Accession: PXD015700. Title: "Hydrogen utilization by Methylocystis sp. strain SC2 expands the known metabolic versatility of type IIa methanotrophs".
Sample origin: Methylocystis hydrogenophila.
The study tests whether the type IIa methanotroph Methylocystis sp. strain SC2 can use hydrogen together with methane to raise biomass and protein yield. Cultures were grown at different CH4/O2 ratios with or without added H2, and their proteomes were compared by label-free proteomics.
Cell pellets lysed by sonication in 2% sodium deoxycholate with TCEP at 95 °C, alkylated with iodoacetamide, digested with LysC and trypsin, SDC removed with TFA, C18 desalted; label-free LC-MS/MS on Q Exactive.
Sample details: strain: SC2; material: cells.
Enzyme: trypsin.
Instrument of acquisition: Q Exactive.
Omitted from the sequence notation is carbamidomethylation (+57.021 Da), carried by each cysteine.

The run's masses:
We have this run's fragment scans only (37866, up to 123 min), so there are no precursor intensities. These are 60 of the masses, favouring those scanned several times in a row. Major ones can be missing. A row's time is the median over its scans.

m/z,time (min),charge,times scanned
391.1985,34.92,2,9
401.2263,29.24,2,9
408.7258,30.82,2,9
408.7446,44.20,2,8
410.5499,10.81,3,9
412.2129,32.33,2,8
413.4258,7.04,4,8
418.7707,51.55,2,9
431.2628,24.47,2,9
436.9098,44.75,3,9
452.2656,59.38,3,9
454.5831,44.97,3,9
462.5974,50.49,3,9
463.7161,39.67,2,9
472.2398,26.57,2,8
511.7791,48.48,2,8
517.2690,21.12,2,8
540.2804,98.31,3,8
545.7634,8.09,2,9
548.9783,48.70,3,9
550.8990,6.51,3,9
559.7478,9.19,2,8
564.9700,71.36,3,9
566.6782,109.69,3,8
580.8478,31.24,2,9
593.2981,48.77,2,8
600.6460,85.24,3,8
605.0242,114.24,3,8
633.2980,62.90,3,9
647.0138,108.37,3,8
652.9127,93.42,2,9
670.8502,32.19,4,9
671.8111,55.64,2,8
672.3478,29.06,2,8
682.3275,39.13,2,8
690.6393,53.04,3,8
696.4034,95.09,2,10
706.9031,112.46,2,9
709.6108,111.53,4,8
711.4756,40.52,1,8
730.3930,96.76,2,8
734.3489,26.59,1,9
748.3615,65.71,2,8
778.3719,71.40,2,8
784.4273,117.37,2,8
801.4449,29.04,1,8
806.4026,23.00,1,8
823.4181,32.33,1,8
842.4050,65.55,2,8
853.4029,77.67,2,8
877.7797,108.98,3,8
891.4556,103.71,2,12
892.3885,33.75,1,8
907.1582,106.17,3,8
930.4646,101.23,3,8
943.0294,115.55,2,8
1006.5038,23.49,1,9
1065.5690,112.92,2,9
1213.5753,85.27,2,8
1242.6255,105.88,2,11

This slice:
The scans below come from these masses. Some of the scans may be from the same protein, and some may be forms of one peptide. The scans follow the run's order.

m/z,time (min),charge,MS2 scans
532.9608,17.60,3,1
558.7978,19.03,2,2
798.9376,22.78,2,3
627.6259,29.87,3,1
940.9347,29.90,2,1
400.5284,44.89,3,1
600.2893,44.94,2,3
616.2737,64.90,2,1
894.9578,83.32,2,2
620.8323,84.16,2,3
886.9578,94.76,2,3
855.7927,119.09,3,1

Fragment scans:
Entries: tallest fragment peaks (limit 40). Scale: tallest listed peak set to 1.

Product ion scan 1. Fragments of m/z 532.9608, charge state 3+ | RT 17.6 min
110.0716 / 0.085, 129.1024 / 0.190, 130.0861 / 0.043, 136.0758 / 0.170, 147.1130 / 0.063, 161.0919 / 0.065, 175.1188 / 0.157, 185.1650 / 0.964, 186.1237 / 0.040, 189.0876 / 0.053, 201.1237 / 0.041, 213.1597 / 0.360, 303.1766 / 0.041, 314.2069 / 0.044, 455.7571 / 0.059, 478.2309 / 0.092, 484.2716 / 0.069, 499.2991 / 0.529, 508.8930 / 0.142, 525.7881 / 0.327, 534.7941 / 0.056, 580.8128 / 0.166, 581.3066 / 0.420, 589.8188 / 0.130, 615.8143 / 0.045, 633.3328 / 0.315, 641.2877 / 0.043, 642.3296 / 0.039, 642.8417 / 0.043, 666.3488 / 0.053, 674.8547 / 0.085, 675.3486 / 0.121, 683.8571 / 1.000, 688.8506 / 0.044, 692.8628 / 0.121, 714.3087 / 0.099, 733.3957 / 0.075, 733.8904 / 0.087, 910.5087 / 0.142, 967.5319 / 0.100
Suggested sequence: LVTSQTGPEGKPVQR
Confidence: near certain, 99%
Source protein: Succinate--CoA ligase [ADP-forming] subunit beta (sucC, A0ABX6EIR5, Methylocystis rosea)
Fragment matches:
110.0716 / 0.085 "unknown", 129.1024 / 0.190 "unknown", 130.0861 / 0.043 "unknown", 136.0758 / 0.170 "unknown", 147.1130 / 0.063 "unknown", 161.0919 / 0.065 "int TS-28", 175.1188 / 0.157 "y1", 185.1650 / 0.964 "a2", 186.1237 / 0.040 "int GK", 189.0876 / 0.053 "int TS", 201.1237 / 0.041 "int VT", 213.1597 / 0.360 "b2", 303.1766 / 0.041 "y2", 314.2069 / 0.044 "b3", 455.7571 / 0.059 "y8^2+", 478.2309 / 0.092 "unknown", 484.2716 / 0.069 "y9^2+", 499.2991 / 0.529 "y4", 508.8930 / 0.142 "unknown", 525.7881 / 0.327 "y10-18^2+", 534.7941 / 0.056 "y10^2+", 580.8128 / 0.166 "unknown", 581.3066 / 0.420 "unknown", 589.8188 / 0.130 "y11-18^2+", 615.8143 / 0.045 "unknown", 633.3328 / 0.315 "y12-18^2+", 641.2877 / 0.043 "unknown", 642.3296 / 0.039 "unknown", 642.8417 / 0.043 "unknown", 666.3488 / 0.053 "unknown", 674.8547 / 0.085 "unknown", 675.3486 / 0.121 "unknown", 683.8571 / 1.000 "y13-18^2+", 688.8506 / 0.044 "unknown", 692.8628 / 0.121 "y13^2+", 714.3087 / 0.099 "unknown", 733.3957 / 0.075 "y14-18^2+", 733.8904 / 0.087 "y14-17^2+", 910.5087 / 0.142 "y8", 967.5319 / 0.100 "y9"

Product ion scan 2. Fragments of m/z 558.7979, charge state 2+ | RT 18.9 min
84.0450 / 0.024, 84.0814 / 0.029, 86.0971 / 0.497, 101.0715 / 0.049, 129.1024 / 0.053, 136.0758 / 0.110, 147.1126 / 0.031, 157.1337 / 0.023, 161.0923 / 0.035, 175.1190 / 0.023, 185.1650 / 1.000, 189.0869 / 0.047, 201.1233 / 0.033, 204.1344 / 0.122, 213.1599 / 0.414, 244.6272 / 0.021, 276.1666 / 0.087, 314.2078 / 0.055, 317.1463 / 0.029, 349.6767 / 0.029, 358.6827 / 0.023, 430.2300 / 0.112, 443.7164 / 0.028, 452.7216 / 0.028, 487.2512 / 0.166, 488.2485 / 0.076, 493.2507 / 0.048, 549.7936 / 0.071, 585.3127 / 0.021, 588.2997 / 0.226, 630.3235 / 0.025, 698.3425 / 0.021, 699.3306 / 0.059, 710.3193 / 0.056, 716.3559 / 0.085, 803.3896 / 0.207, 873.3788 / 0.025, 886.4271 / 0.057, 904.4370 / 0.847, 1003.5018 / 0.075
Compared with scan 1, this peptide measures about 480.28 Da lighter. Recurring here: that scan's b2 and b3. Shifted by that mass, divided by the ion's charge: that scan's y8 to 430.2300 (y4 here), y9 to 487.2512 (y5 here), y13^2+ to 452.7216 (y9^2+ here).
Suggested sequence: LVTSQTGPEGK
Confidence: near certain, 99%
Source protein: Succinate--CoA ligase [ADP-forming] subunit beta (sucC, A0ABX6EIR5, Methylocystis rosea)
Fragment matches:
84.0450 / 0.024 "E-18 immonium", 84.0814 / 0.029 "K-17 immonium", 86.0971 / 0.497 "L/I immonium", 101.0715 / 0.049 "Q immonium", 129.1024 / 0.053 "y1-18", 136.0758 / 0.110 "unknown", 147.1126 / 0.031 "y1", 157.1337 / 0.023 "unknown", 161.0923 / 0.035 "int TS-28", 175.1190 / 0.023 "unknown", 185.1650 / 1.000 "a2", 189.0869 / 0.047 "int TS", 201.1233 / 0.033 "int VT", 204.1344 / 0.122 "y2", 213.1599 / 0.414 "b2", 244.6272 / 0.021 "unknown", 276.1666 / 0.087 "unknown", 314.2078 / 0.055 "b3", 317.1463 / 0.029 "int TSQ", 349.6767 / 0.029 "y7-18^2+", 358.6827 / 0.023 "y7^2+", 430.2300 / 0.112 "y4", 443.7164 / 0.028 "y9-18^2+", 452.7216 / 0.028 "y9^2+", 487.2512 / 0.166 "y5", 488.2485 / 0.076 "unknown", 493.2507 / 0.048 "y10-18^2+", 549.7936 / 0.071 "parent-18^2+", 585.3127 / 0.021 "unknown", 588.2997 / 0.226 "y6", 630.3235 / 0.025 "unknown", 698.3425 / 0.021 "y7-18", 699.3306 / 0.059 "y7-17", 710.3193 / 0.056 "unknown", 716.3559 / 0.085 "y7", 803.3896 / 0.207 "y8", 873.3788 / 0.025 "unknown", 886.4271 / 0.057 "y9-18", 904.4370 / 0.847 "y9", 1003.5018 / 0.075 "y10"

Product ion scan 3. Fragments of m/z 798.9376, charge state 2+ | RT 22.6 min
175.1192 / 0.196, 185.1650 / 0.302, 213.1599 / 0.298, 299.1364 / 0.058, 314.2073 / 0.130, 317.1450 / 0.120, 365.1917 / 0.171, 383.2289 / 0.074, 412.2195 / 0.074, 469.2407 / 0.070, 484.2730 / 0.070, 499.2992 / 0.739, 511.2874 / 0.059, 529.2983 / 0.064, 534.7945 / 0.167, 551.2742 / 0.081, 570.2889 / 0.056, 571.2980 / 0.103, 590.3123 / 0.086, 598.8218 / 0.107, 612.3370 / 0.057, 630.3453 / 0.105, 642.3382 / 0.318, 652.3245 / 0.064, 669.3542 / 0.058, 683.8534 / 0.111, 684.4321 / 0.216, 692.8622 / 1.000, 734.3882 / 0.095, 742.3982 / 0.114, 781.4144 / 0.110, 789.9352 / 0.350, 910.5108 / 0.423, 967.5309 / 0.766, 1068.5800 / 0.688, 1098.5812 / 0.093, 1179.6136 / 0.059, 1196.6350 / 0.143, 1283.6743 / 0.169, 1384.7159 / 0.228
Same neutral mass as scan 1, at another charge, but 5 min later. Recurring here: that scan's b3, y1, y4, y8, y9, y9^2+, y10^2+ and y13^2+.
Suggested sequence: LVTSQTGPEGKPVQR
Confidence: near certain, 99%
Source protein: Succinate--CoA ligase [ADP-forming] subunit beta (sucC, A0ABX6EIR5, Methylocystis rosea)
Fragment matches:
175.1192 / 0.196 "y1", 185.1650 / 0.302 "a2", 213.1599 / 0.298 "b2", 299.1364 / 0.058 "int TSQ-18", 314.2073 / 0.130 "b3", 317.1450 / 0.120 "int TSQ", 365.1917 / 0.171 "unknown", 383.2289 / 0.074 "b4-18", 412.2195 / 0.074 "int PEGK", 469.2407 / 0.070 "unknown", 484.2730 / 0.070 "y9^2+", 499.2992 / 0.739 "y4", 511.2874 / 0.059 "b5-18", 529.2983 / 0.064 "b5", 534.7945 / 0.167 "y10^2+", 551.2742 / 0.081 "unknown", 570.2889 / 0.056 "unknown", 571.2980 / 0.103 "unknown", 590.3123 / 0.086 "y11-17^2+", 598.8218 / 0.107 "y11^2+", 612.3370 / 0.057 "b6-18", 630.3453 / 0.105 "b6", 642.3382 / 0.318 "y12^2+", 652.3245 / 0.064 "unknown", 669.3542 / 0.058 "b7-18", 683.8534 / 0.111 "y13-18^2+", 684.4321 / 0.216 "unknown", 692.8622 / 1.000 "y13^2+", 734.3882 / 0.095 "unknown", 742.3982 / 0.114 "y14^2+", 781.4144 / 0.110 "unknown", 789.9352 / 0.350 "parent-18^2+", 910.5108 / 0.423 "y8", 967.5309 / 0.766 "y9", 1068.5800 / 0.688 "y10", 1098.5812 / 0.093 "b11", 1179.6136 / 0.059 "y11-17", 1196.6350 / 0.143 "y11", 1283.6743 / 0.169 "y12", 1384.7159 / 0.228 "y13"

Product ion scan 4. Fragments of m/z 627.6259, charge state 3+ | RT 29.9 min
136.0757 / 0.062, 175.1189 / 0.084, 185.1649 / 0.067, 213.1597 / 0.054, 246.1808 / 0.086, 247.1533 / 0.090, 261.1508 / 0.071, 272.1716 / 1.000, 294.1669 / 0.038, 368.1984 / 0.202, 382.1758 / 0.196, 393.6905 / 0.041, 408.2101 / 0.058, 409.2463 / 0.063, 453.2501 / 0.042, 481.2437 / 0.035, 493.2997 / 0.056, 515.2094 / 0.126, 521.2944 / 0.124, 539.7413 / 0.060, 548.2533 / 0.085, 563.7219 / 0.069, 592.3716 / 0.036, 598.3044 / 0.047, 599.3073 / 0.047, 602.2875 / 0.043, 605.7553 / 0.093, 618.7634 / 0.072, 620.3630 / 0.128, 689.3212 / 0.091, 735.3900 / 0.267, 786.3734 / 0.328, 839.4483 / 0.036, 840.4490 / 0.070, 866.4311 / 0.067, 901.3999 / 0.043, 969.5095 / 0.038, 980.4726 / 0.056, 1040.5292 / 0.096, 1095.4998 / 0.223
Suggested sequence: RHNIVDMNDPSQSDPR
Confidence: near certain, 99%
Source protein: Succinate--CoA ligase [ADP-forming] subunit beta (sucC, A0ABX6EIR5, Methylocystis rosea)
Fragment matches:
136.0757 / 0.062 "unknown", 175.1189 / 0.084 "y1", 185.1649 / 0.067 "int IV-28", 213.1597 / 0.054 "int IV", 246.1808 / 0.086 "unknown", 247.1533 / 0.090 "unknown", 261.1508 / 0.071 "b4^2+", 272.1716 / 1.000 "y2", 294.1669 / 0.038 "b2", 368.1984 / 0.202 "b6^2+", 382.1758 / 0.196 "unknown", 393.6905 / 0.041 "y7^2+", 408.2101 / 0.058 "b3", 409.2463 / 0.063 "unknown", 453.2501 / 0.042 "unknown", 481.2437 / 0.035 "unknown", 493.2997 / 0.056 "a4", 515.2094 / 0.126 "int PSQSD", 521.2944 / 0.124 "b4", 539.7413 / 0.060 "b9-17^2+", 548.2533 / 0.085 "b9^2+", 563.7219 / 0.069 "unknown", 592.3716 / 0.036 "a5", 598.3044 / 0.047 "unknown", 599.3073 / 0.047 "unknown", 602.2875 / 0.043 "y5", 605.7553 / 0.093 "unknown", 618.7634 / 0.072 "unknown", 620.3630 / 0.128 "b5", 689.3212 / 0.091 "y6", 735.3900 / 0.267 "b6", 786.3734 / 0.328 "y7", 839.4483 / 0.036 "unknown", 840.4490 / 0.070 "unknown", 866.4311 / 0.067 "b7", 901.3999 / 0.043 "y8", 969.5095 / 0.038 "unknown", 980.4726 / 0.056 "b8", 1040.5292 / 0.096 "unknown", 1095.4998 / 0.223 "b9"

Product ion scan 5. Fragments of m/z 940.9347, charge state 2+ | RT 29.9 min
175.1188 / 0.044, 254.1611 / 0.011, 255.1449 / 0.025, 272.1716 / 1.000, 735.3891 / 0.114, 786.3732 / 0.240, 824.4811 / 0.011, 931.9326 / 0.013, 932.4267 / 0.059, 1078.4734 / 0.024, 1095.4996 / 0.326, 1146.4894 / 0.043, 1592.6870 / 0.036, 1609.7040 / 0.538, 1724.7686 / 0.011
Same neutral mass as scan 4, in a different charge state and at about the same time. The peaks in common include that scan's b6, b9, y1, y2 and y7.
Suggested sequence: RHNIVDMNDPSQSDPR
Confidence: very likely, 90%
Source protein: Succinate--CoA ligase [ADP-forming] subunit beta (sucC, A0ABX6EIR5, Methylocystis rosea)
Fragment matches:
175.1188 / 0.044 "y1", 254.1611 / 0.011 "y2-18", 255.1449 / 0.025 "y2-17", 272.1716 / 1.000 "y2", 735.3891 / 0.114 "b6", 786.3732 / 0.240 "y7", 824.4811 / 0.011 "unknown", 931.9326 / 0.013 "parent-18^2+", 932.4267 / 0.059 "parent-17^2+", 1078.4734 / 0.024 "b9-17", 1095.4996 / 0.326 "b9", 1146.4894 / 0.043 "y10", 1592.6870 / 0.036 "b14-17", 1609.7040 / 0.538 "b14", 1724.7686 / 0.011 "y15"

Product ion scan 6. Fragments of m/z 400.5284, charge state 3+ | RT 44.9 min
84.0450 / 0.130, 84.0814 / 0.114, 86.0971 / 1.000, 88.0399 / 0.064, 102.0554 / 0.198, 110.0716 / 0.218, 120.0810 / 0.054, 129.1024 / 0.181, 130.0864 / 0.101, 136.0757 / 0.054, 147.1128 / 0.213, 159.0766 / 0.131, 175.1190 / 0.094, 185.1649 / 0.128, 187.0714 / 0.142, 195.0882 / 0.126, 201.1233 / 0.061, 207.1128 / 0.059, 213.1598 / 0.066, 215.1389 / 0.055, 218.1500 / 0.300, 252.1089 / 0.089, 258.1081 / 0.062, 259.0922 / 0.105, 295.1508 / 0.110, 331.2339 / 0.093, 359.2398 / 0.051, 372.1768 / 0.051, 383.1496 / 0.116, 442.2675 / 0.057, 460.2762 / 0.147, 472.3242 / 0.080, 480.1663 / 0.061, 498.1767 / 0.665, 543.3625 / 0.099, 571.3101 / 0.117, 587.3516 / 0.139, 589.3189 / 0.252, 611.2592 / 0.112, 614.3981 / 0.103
Suggested sequence: HGGMDIEEIAK
Confidence: near certain, 99%
Source protein: Succinate--CoA ligase [ADP-forming] subunit beta (sucC, A0ABX6EIR5, Methylocystis rosea)
Fragment matches:
84.0450 / 0.130 "E-18 immonium", 84.0814 / 0.114 "K-17 immonium", 86.0971 / 1.000 "L/I immonium", 88.0399 / 0.064 "D immonium", 102.0554 / 0.198 "E immonium", 110.0716 / 0.218 "H immonium", 120.0810 / 0.054 "unknown", 129.1024 / 0.181 "y1-18", 130.0864 / 0.101 "y1-17", 136.0757 / 0.054 "unknown", 147.1128 / 0.213 "y1", 159.0766 / 0.131 "unknown", 175.1190 / 0.094 "unknown", 185.1649 / 0.128 "unknown", 187.0714 / 0.142 "unknown", 195.0882 / 0.126 "b2", 201.1233 / 0.061 "y2-17", 207.1128 / 0.059 "unknown", 213.1598 / 0.066 "unknown", 215.1389 / 0.055 "unknown", 218.1500 / 0.300 "y2", 252.1089 / 0.089 "b3", 258.1081 / 0.062 "unknown", 259.0922 / 0.105 "int EE", 295.1508 / 0.110 "unknown", 331.2339 / 0.093 "y3", 359.2398 / 0.051 "unknown", 372.1768 / 0.051 "int IEE", 383.1496 / 0.116 "b4", 442.2675 / 0.057 "y4-18", 460.2762 / 0.147 "y4", 472.3242 / 0.080 "unknown", 480.1663 / 0.061 "b5-18", 498.1767 / 0.665 "b5", 543.3625 / 0.099 "unknown", 571.3101 / 0.117 "y5-18", 587.3516 / 0.139 "unknown", 589.3189 / 0.252 "y5", 611.2592 / 0.112 "b6", 614.3981 / 0.103 "unknown"

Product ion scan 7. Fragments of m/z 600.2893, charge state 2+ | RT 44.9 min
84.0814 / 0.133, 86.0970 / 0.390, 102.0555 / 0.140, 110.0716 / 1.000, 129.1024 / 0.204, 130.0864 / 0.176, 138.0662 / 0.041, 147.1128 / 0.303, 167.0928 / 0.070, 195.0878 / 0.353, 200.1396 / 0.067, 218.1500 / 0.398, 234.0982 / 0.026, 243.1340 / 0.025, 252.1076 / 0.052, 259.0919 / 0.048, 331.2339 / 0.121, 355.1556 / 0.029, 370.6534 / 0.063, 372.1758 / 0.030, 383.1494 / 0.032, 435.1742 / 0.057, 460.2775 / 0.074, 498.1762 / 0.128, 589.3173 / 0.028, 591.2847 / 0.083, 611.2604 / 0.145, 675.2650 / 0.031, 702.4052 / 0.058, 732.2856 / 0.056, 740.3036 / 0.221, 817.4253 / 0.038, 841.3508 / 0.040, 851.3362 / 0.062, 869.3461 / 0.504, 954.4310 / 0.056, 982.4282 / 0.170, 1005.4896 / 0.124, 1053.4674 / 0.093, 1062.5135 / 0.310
Same neutral mass as scan 6, at another charge and at about the same time. Shared peaks include scan 6's b4, b5, b6, y1, y2, y3, y4 and y5.
Suggested sequence: HGGMDIEEIAK
Confidence: near certain, 99%
Source protein: Succinate--CoA ligase [ADP-forming] subunit beta (sucC, A0ABX6EIR5, Methylocystis rosea)
Fragment matches:
84.0814 / 0.133 "K-17 immonium", 86.0970 / 0.390 "L/I immonium", 102.0555 / 0.140 "E immonium", 110.0716 / 1.000 "H immonium", 129.1024 / 0.204 "y1-18", 130.0864 / 0.176 "y1-17", 138.0662 / 0.041 "unknown", 147.1128 / 0.303 "y1", 167.0928 / 0.070 "a2", 195.0878 / 0.353 "b2", 200.1396 / 0.067 "y2-18", 218.1500 / 0.398 "y2", 234.0982 / 0.026 "b3-18", 243.1340 / 0.025 "int IE", 252.1076 / 0.052 "b3", 259.0919 / 0.048 "int EE", 331.2339 / 0.121 "y3", 355.1556 / 0.029 "a4", 370.6534 / 0.063 "b7^2+", 372.1758 / 0.030 "int IEE", 383.1494 / 0.032 "b4", 435.1742 / 0.057 "b8^2+", 460.2775 / 0.074 "y4", 498.1762 / 0.128 "b5", 589.3173 / 0.028 "y5", 591.2847 / 0.083 "parent-18^2+", 611.2604 / 0.145 "b6", 675.2650 / 0.031 "unknown", 702.4052 / 0.058 "y6", 732.2856 / 0.056 "unknown", 740.3036 / 0.221 "b7", 817.4253 / 0.038 "y7", 841.3508 / 0.040 "a8", 851.3362 / 0.062 "b8-18", 869.3461 / 0.504 "b8", 954.4310 / 0.056 "a9", 982.4282 / 0.170 "b9", 1005.4896 / 0.124 "y9", 1053.4674 / 0.093 "b10", 1062.5135 / 0.310 "y10"

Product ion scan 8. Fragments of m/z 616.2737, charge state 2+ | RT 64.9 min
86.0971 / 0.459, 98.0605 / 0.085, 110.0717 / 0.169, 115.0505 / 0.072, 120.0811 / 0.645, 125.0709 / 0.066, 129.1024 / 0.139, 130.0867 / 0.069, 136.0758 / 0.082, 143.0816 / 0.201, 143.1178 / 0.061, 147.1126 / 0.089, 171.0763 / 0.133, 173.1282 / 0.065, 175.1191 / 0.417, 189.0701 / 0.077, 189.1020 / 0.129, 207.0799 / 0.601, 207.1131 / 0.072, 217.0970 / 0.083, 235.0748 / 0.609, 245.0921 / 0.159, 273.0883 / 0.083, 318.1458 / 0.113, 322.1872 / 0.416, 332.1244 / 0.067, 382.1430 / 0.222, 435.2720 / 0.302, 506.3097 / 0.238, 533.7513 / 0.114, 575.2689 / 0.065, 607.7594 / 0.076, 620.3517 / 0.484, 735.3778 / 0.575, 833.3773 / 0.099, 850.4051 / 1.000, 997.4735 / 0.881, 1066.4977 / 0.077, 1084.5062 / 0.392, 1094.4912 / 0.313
Suggested sequence: M(ox)SFDDNALFR
Confidence: near certain, 99%
Source protein: Succinate--CoA ligase [ADP-forming] subunit beta (sucC, A0ABX6EIR5, Methylocystis rosea)
Fragment matches:
86.0971 / 0.459 "L/I immonium", 98.0605 / 0.085 "unknown", 110.0717 / 0.169 "unknown", 115.0505 / 0.072 "unknown", 120.0811 / 0.645 "F immonium", 125.0709 / 0.066 "unknown", 129.1024 / 0.139 "unknown", 130.0867 / 0.069 "unknown", 136.0758 / 0.082 "unknown", 143.0816 / 0.201 "unknown", 143.1178 / 0.061 "unknown", 147.1126 / 0.089 "unknown", 171.0763 / 0.133 "b2-64", 173.1282 / 0.065 "unknown", 175.1191 / 0.417 "y1", 189.0701 / 0.077 "unknown", 189.1020 / 0.129 "unknown", 207.0799 / 0.601 "a2", 207.1131 / 0.072 "unknown", 217.0970 / 0.083 "unknown", 235.0748 / 0.609 "b2", 245.0921 / 0.159 "unknown", 273.0883 / 0.083 "unknown", 318.1458 / 0.113 "b3-64", 322.1872 / 0.416 "y2", 332.1244 / 0.067 "unknown", 382.1430 / 0.222 "b3", 435.2720 / 0.302 "y3", 506.3097 / 0.238 "y4", 533.7513 / 0.114 "y9-18^2+", 575.2689 / 0.065 "unknown", 607.7594 / 0.076 "parent-17^2+", 620.3517 / 0.484 "y5", 735.3778 / 0.575 "y6", 833.3773 / 0.099 "y7-17", 850.4051 / 1.000 "y7", 997.4735 / 0.881 "y8", 1066.4977 / 0.077 "y9-18", 1084.5062 / 0.392 "y9", 1094.4912 / 0.313 "unknown"

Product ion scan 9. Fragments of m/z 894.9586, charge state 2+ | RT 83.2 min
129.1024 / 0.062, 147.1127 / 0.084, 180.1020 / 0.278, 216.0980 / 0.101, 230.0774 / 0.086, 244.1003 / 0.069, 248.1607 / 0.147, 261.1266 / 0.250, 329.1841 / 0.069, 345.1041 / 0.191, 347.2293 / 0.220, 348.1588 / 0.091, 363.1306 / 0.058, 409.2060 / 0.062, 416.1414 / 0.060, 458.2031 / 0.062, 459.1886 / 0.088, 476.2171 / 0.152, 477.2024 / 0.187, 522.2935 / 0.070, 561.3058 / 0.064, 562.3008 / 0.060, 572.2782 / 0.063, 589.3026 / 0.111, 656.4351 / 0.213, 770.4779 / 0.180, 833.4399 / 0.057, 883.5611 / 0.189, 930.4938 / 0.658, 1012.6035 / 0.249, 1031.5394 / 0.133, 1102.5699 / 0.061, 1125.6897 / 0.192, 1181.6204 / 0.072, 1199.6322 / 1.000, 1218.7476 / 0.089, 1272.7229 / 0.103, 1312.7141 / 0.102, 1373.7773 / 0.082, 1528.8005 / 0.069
Suggested sequence: DNDATM(ox)LEINPLVVTK
Confidence: near certain, 99%
Source protein: Succinate--CoA ligase [ADP-forming] subunit beta (sucC, A0ABX6EIR5, Methylocystis rosea)
Fragment matches:
129.1024 / 0.062 "y1-18", 147.1127 / 0.084 "y1", 180.1020 / 0.278 "unknown", 216.0980 / 0.101 "unknown", 230.0774 / 0.086 "b2", 244.1003 / 0.069 "unknown", 248.1607 / 0.147 "y2", 261.1266 / 0.250 "unknown", 329.1841 / 0.069 "unknown", 345.1041 / 0.191 "b3", 347.2293 / 0.220 "y3", 348.1588 / 0.091 "unknown", 363.1306 / 0.058 "unknown", 409.2060 / 0.062 "unknown", 416.1414 / 0.060 "b4", 458.2031 / 0.062 "unknown", 459.1886 / 0.088 "unknown", 476.2171 / 0.152 "unknown", 477.2024 / 0.187 "unknown", 522.2935 / 0.070 "unknown", 561.3058 / 0.064 "unknown", 562.3008 / 0.060 "unknown", 572.2782 / 0.063 "unknown", 589.3026 / 0.111 "unknown", 656.4351 / 0.213 "y6", 770.4779 / 0.180 "y7", 833.4399 / 0.057 "unknown", 883.5611 / 0.189 "y8", 930.4938 / 0.658 "unknown", 1012.6035 / 0.249 "y9", 1031.5394 / 0.133 "unknown", 1102.5699 / 0.061 "unknown", 1125.6897 / 0.192 "y10", 1181.6204 / 0.072 "unknown", 1199.6322 / 1.000 "unknown", 1218.7476 / 0.089 "unknown", 1272.7229 / 0.103 "y11", 1312.7141 / 0.102 "unknown", 1373.7773 / 0.082 "y12", 1528.8005 / 0.069 "unknown"

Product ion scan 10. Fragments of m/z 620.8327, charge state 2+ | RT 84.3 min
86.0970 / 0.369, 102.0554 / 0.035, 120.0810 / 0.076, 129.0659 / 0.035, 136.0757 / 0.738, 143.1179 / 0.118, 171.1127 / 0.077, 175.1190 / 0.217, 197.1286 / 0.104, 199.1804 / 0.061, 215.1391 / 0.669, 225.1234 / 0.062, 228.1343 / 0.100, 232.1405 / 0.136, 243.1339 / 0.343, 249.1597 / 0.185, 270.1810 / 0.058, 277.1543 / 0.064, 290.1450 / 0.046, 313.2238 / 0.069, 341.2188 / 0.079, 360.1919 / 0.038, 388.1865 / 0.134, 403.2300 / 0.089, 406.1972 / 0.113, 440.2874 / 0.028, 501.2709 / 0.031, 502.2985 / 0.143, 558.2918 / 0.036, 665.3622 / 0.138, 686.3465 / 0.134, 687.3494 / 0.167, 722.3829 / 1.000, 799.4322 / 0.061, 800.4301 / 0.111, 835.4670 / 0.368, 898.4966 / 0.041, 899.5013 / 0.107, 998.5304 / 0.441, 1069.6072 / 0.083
Suggested sequence: EIYLGYVLDR
Confidence: near certain, 99%
Source protein: Succinate--CoA ligase [ADP-forming] subunit beta (sucC, A0ABX6EIR5, Methylocystis rosea)
Fragment matches:
86.0970 / 0.369 "L/I immonium", 102.0554 / 0.035 "a1", 120.0810 / 0.076 "unknown", 129.0659 / 0.035 "unknown", 136.0757 / 0.738 "Y immonium", 143.1179 / 0.118 "int LG-28", 171.1127 / 0.077 "int LG", 175.1190 / 0.217 "y1", 197.1286 / 0.104 "unknown", 199.1804 / 0.061 "unknown", 215.1391 / 0.669 "a2", 225.1234 / 0.062 "b2-18", 228.1343 / 0.100 "unknown", 232.1405 / 0.136 "unknown", 243.1339 / 0.343 "b2", 249.1597 / 0.185 "int IY-28", 270.1810 / 0.058 "unknown", 277.1543 / 0.064 "int IY", 290.1450 / 0.046 "y2", 313.2238 / 0.069 "unknown", 341.2188 / 0.079 "unknown", 360.1919 / 0.038 "unknown", 388.1865 / 0.134 "b3-18", 403.2300 / 0.089 "y3", 406.1972 / 0.113 "b3", 440.2874 / 0.028 "unknown", 501.2709 / 0.031 "b4-18", 502.2985 / 0.143 "y4", 558.2918 / 0.036 "b5-18", 665.3622 / 0.138 "y5", 686.3465 / 0.134 "unknown", 687.3494 / 0.167 "unknown", 722.3829 / 1.000 "y6", 799.4322 / 0.061 "unknown", 800.4301 / 0.111 "unknown", 835.4670 / 0.368 "y7", 898.4966 / 0.041 "unknown", 899.5013 / 0.107 "unknown", 998.5304 / 0.441 "y8", 1069.6072 / 0.083 "unknown"

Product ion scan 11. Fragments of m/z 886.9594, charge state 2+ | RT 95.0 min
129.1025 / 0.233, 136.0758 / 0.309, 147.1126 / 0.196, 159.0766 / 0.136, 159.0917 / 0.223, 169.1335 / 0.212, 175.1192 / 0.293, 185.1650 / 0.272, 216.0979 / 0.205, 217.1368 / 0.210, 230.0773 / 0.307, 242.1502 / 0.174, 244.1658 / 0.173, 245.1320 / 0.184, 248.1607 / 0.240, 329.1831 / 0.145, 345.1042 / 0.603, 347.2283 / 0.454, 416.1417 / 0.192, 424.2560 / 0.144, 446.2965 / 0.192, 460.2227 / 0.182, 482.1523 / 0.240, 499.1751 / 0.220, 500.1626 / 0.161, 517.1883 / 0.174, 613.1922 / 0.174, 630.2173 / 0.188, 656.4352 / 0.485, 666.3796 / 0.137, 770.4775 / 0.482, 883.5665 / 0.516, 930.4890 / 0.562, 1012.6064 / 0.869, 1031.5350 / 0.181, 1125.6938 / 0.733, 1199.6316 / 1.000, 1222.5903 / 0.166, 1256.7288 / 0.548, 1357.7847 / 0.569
Compared with scan 9, this peptide measures about 16.00 Da lighter. Recurring here: that scan's y1, y2, y3, y6, y7, y8, y9 and y10. Shifted by that mass: that scan's y11 to 1256.7288, y12 to 1357.7847.
Suggested sequence: DNDATMLEINPLVVTK
Confidence: near certain, 99%
Source protein: Succinate--CoA ligase [ADP-forming] subunit beta (sucC, A0ABX6EIR5, Methylocystis rosea)
Fragment matches:
129.1025 / 0.233 "y1-18", 136.0758 / 0.309 "unknown", 147.1126 / 0.196 "y1", 159.0766 / 0.136 "unknown", 159.0917 / 0.223 "unknown", 169.1335 / 0.212 "unknown", 175.1192 / 0.293 "unknown", 185.1650 / 0.272 "unknown", 216.0979 / 0.205 "unknown", 217.1368 / 0.210 "int ML-28", 230.0773 / 0.307 "b2", 242.1502 / 0.174 "unknown", 244.1658 / 0.173 "unknown", 245.1320 / 0.184 "int ML", 248.1607 / 0.240 "y2", 329.1831 / 0.145 "unknown", 345.1042 / 0.603 "b3", 347.2283 / 0.454 "y3", 416.1417 / 0.192 "b4", 424.2560 / 0.144 "int NPLV", 446.2965 / 0.192 "y4", 460.2227 / 0.182 "unknown", 482.1523 / 0.240 "unknown", 499.1751 / 0.220 "b5-18", 500.1626 / 0.161 "b5-17", 517.1883 / 0.174 "b5", 613.1922 / 0.174 "unknown", 630.2173 / 0.188 "b6-18", 656.4352 / 0.485 "y6", 666.3796 / 0.137 "unknown", 770.4775 / 0.482 "y7", 883.5665 / 0.516 "y8", 930.4890 / 0.562 "unknown", 1012.6064 / 0.869 "y9", 1031.5350 / 0.181 "unknown", 1125.6938 / 0.733 "y10", 1199.6316 / 1.000 "unknown", 1222.5903 / 0.166 "unknown", 1256.7288 / 0.548 "y11", 1357.7847 / 0.569 "y12"

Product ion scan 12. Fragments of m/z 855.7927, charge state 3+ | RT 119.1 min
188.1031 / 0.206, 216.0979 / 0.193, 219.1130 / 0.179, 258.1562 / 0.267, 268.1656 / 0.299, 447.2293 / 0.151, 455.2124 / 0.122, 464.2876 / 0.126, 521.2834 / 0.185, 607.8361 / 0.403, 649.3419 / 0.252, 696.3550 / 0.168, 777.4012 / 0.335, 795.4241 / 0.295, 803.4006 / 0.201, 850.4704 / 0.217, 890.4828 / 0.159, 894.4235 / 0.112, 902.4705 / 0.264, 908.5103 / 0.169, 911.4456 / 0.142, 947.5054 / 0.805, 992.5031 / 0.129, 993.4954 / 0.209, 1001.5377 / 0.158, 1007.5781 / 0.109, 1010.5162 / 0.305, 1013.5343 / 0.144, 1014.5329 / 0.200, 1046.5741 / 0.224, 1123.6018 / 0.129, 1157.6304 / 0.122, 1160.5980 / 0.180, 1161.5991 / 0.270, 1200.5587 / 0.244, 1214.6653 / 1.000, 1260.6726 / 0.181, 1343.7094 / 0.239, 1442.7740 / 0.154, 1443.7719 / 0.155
Suggested sequence: NTPDELLQVIVEPAVGLQQFQAR
Confidence: near certain, 99%
Source protein: Succinate--CoA ligase [ADP-forming] subunit beta (sucC, A0ABX6EIR5, Methylocystis rosea)
Fragment matches:
188.1031 / 0.206 "a2", 216.0979 / 0.193 "b2", 219.1130 / 0.179 "unknown", 258.1562 / 0.267 "unknown", 268.1656 / 0.299 "int PAV", 447.2293 / 0.151 "unknown", 455.2124 / 0.122 "int PDEL", 464.2876 / 0.126 "unknown", 521.2834 / 0.185 "y4", 607.8361 / 0.403 "y11^2+", 649.3419 / 0.252 "y5", 696.3550 / 0.168 "int PDELLQ", 777.4012 / 0.335 "y6", 795.4241 / 0.295 "unknown", 803.4006 / 0.201 "unknown", 850.4704 / 0.217 "unknown", 890.4828 / 0.159 "y7", 894.4235 / 0.112 "b8-17", 902.4705 / 0.264 "unknown", 908.5103 / 0.169 "unknown", 911.4456 / 0.142 "b8", 947.5054 / 0.805 "y8", 992.5031 / 0.129 "b9-18", 993.4954 / 0.209 "b9-17", 1001.5377 / 0.158 "unknown", 1007.5781 / 0.109 "unknown", 1010.5162 / 0.305 "b9", 1013.5343 / 0.144 "unknown", 1014.5329 / 0.200 "unknown", 1046.5741 / 0.224 "y9", 1123.6018 / 0.129 "b10", 1157.6304 / 0.122 "unknown", 1160.5980 / 0.180 "unknown", 1161.5991 / 0.270 "unknown", 1200.5587 / 0.244 "unknown", 1214.6653 / 1.000 "y11", 1260.6726 / 0.181 "unknown", 1343.7094 / 0.239 "y12", 1442.7740 / 0.154 "y13", 1443.7719 / 0.155 "y13 M+1"

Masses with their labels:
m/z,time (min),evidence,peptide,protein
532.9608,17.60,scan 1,LVTSQTGPEGKPVQR,sucC
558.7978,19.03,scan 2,LVTSQTGPEGK,sucC
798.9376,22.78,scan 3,LVTSQTGPEGKPVQR,sucC
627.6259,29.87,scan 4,RHNIVDMNDPSQSDPR,sucC
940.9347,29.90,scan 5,RHNIVDMNDPSQSDPR,sucC
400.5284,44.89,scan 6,HGGMDIEEIAK,sucC
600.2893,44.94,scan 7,HGGMDIEEIAK,sucC
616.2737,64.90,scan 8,M(ox)SFDDNALFR,sucC
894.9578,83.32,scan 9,DNDATM(ox)LEINPLVVTK,sucC
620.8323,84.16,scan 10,EIYLGYVLDR,sucC
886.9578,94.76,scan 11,DNDATMLEINPLVVTK,sucC
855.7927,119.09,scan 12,NTPDELLQVIVEPAVGLQQFQAR,sucC

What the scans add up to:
- Scans 1, 2, 3, 4, 5, 6, 7, 8, 9, 10, 11 and 12: 8 peptides of Succinate--CoA ligase [ADP-forming] subunit beta (sucC, A0ABX6EIR5, Methylocystis rosea). These scans cover residues 81-95, 107-116, 128-161, 190-205 and 216-241 of its 390 residues.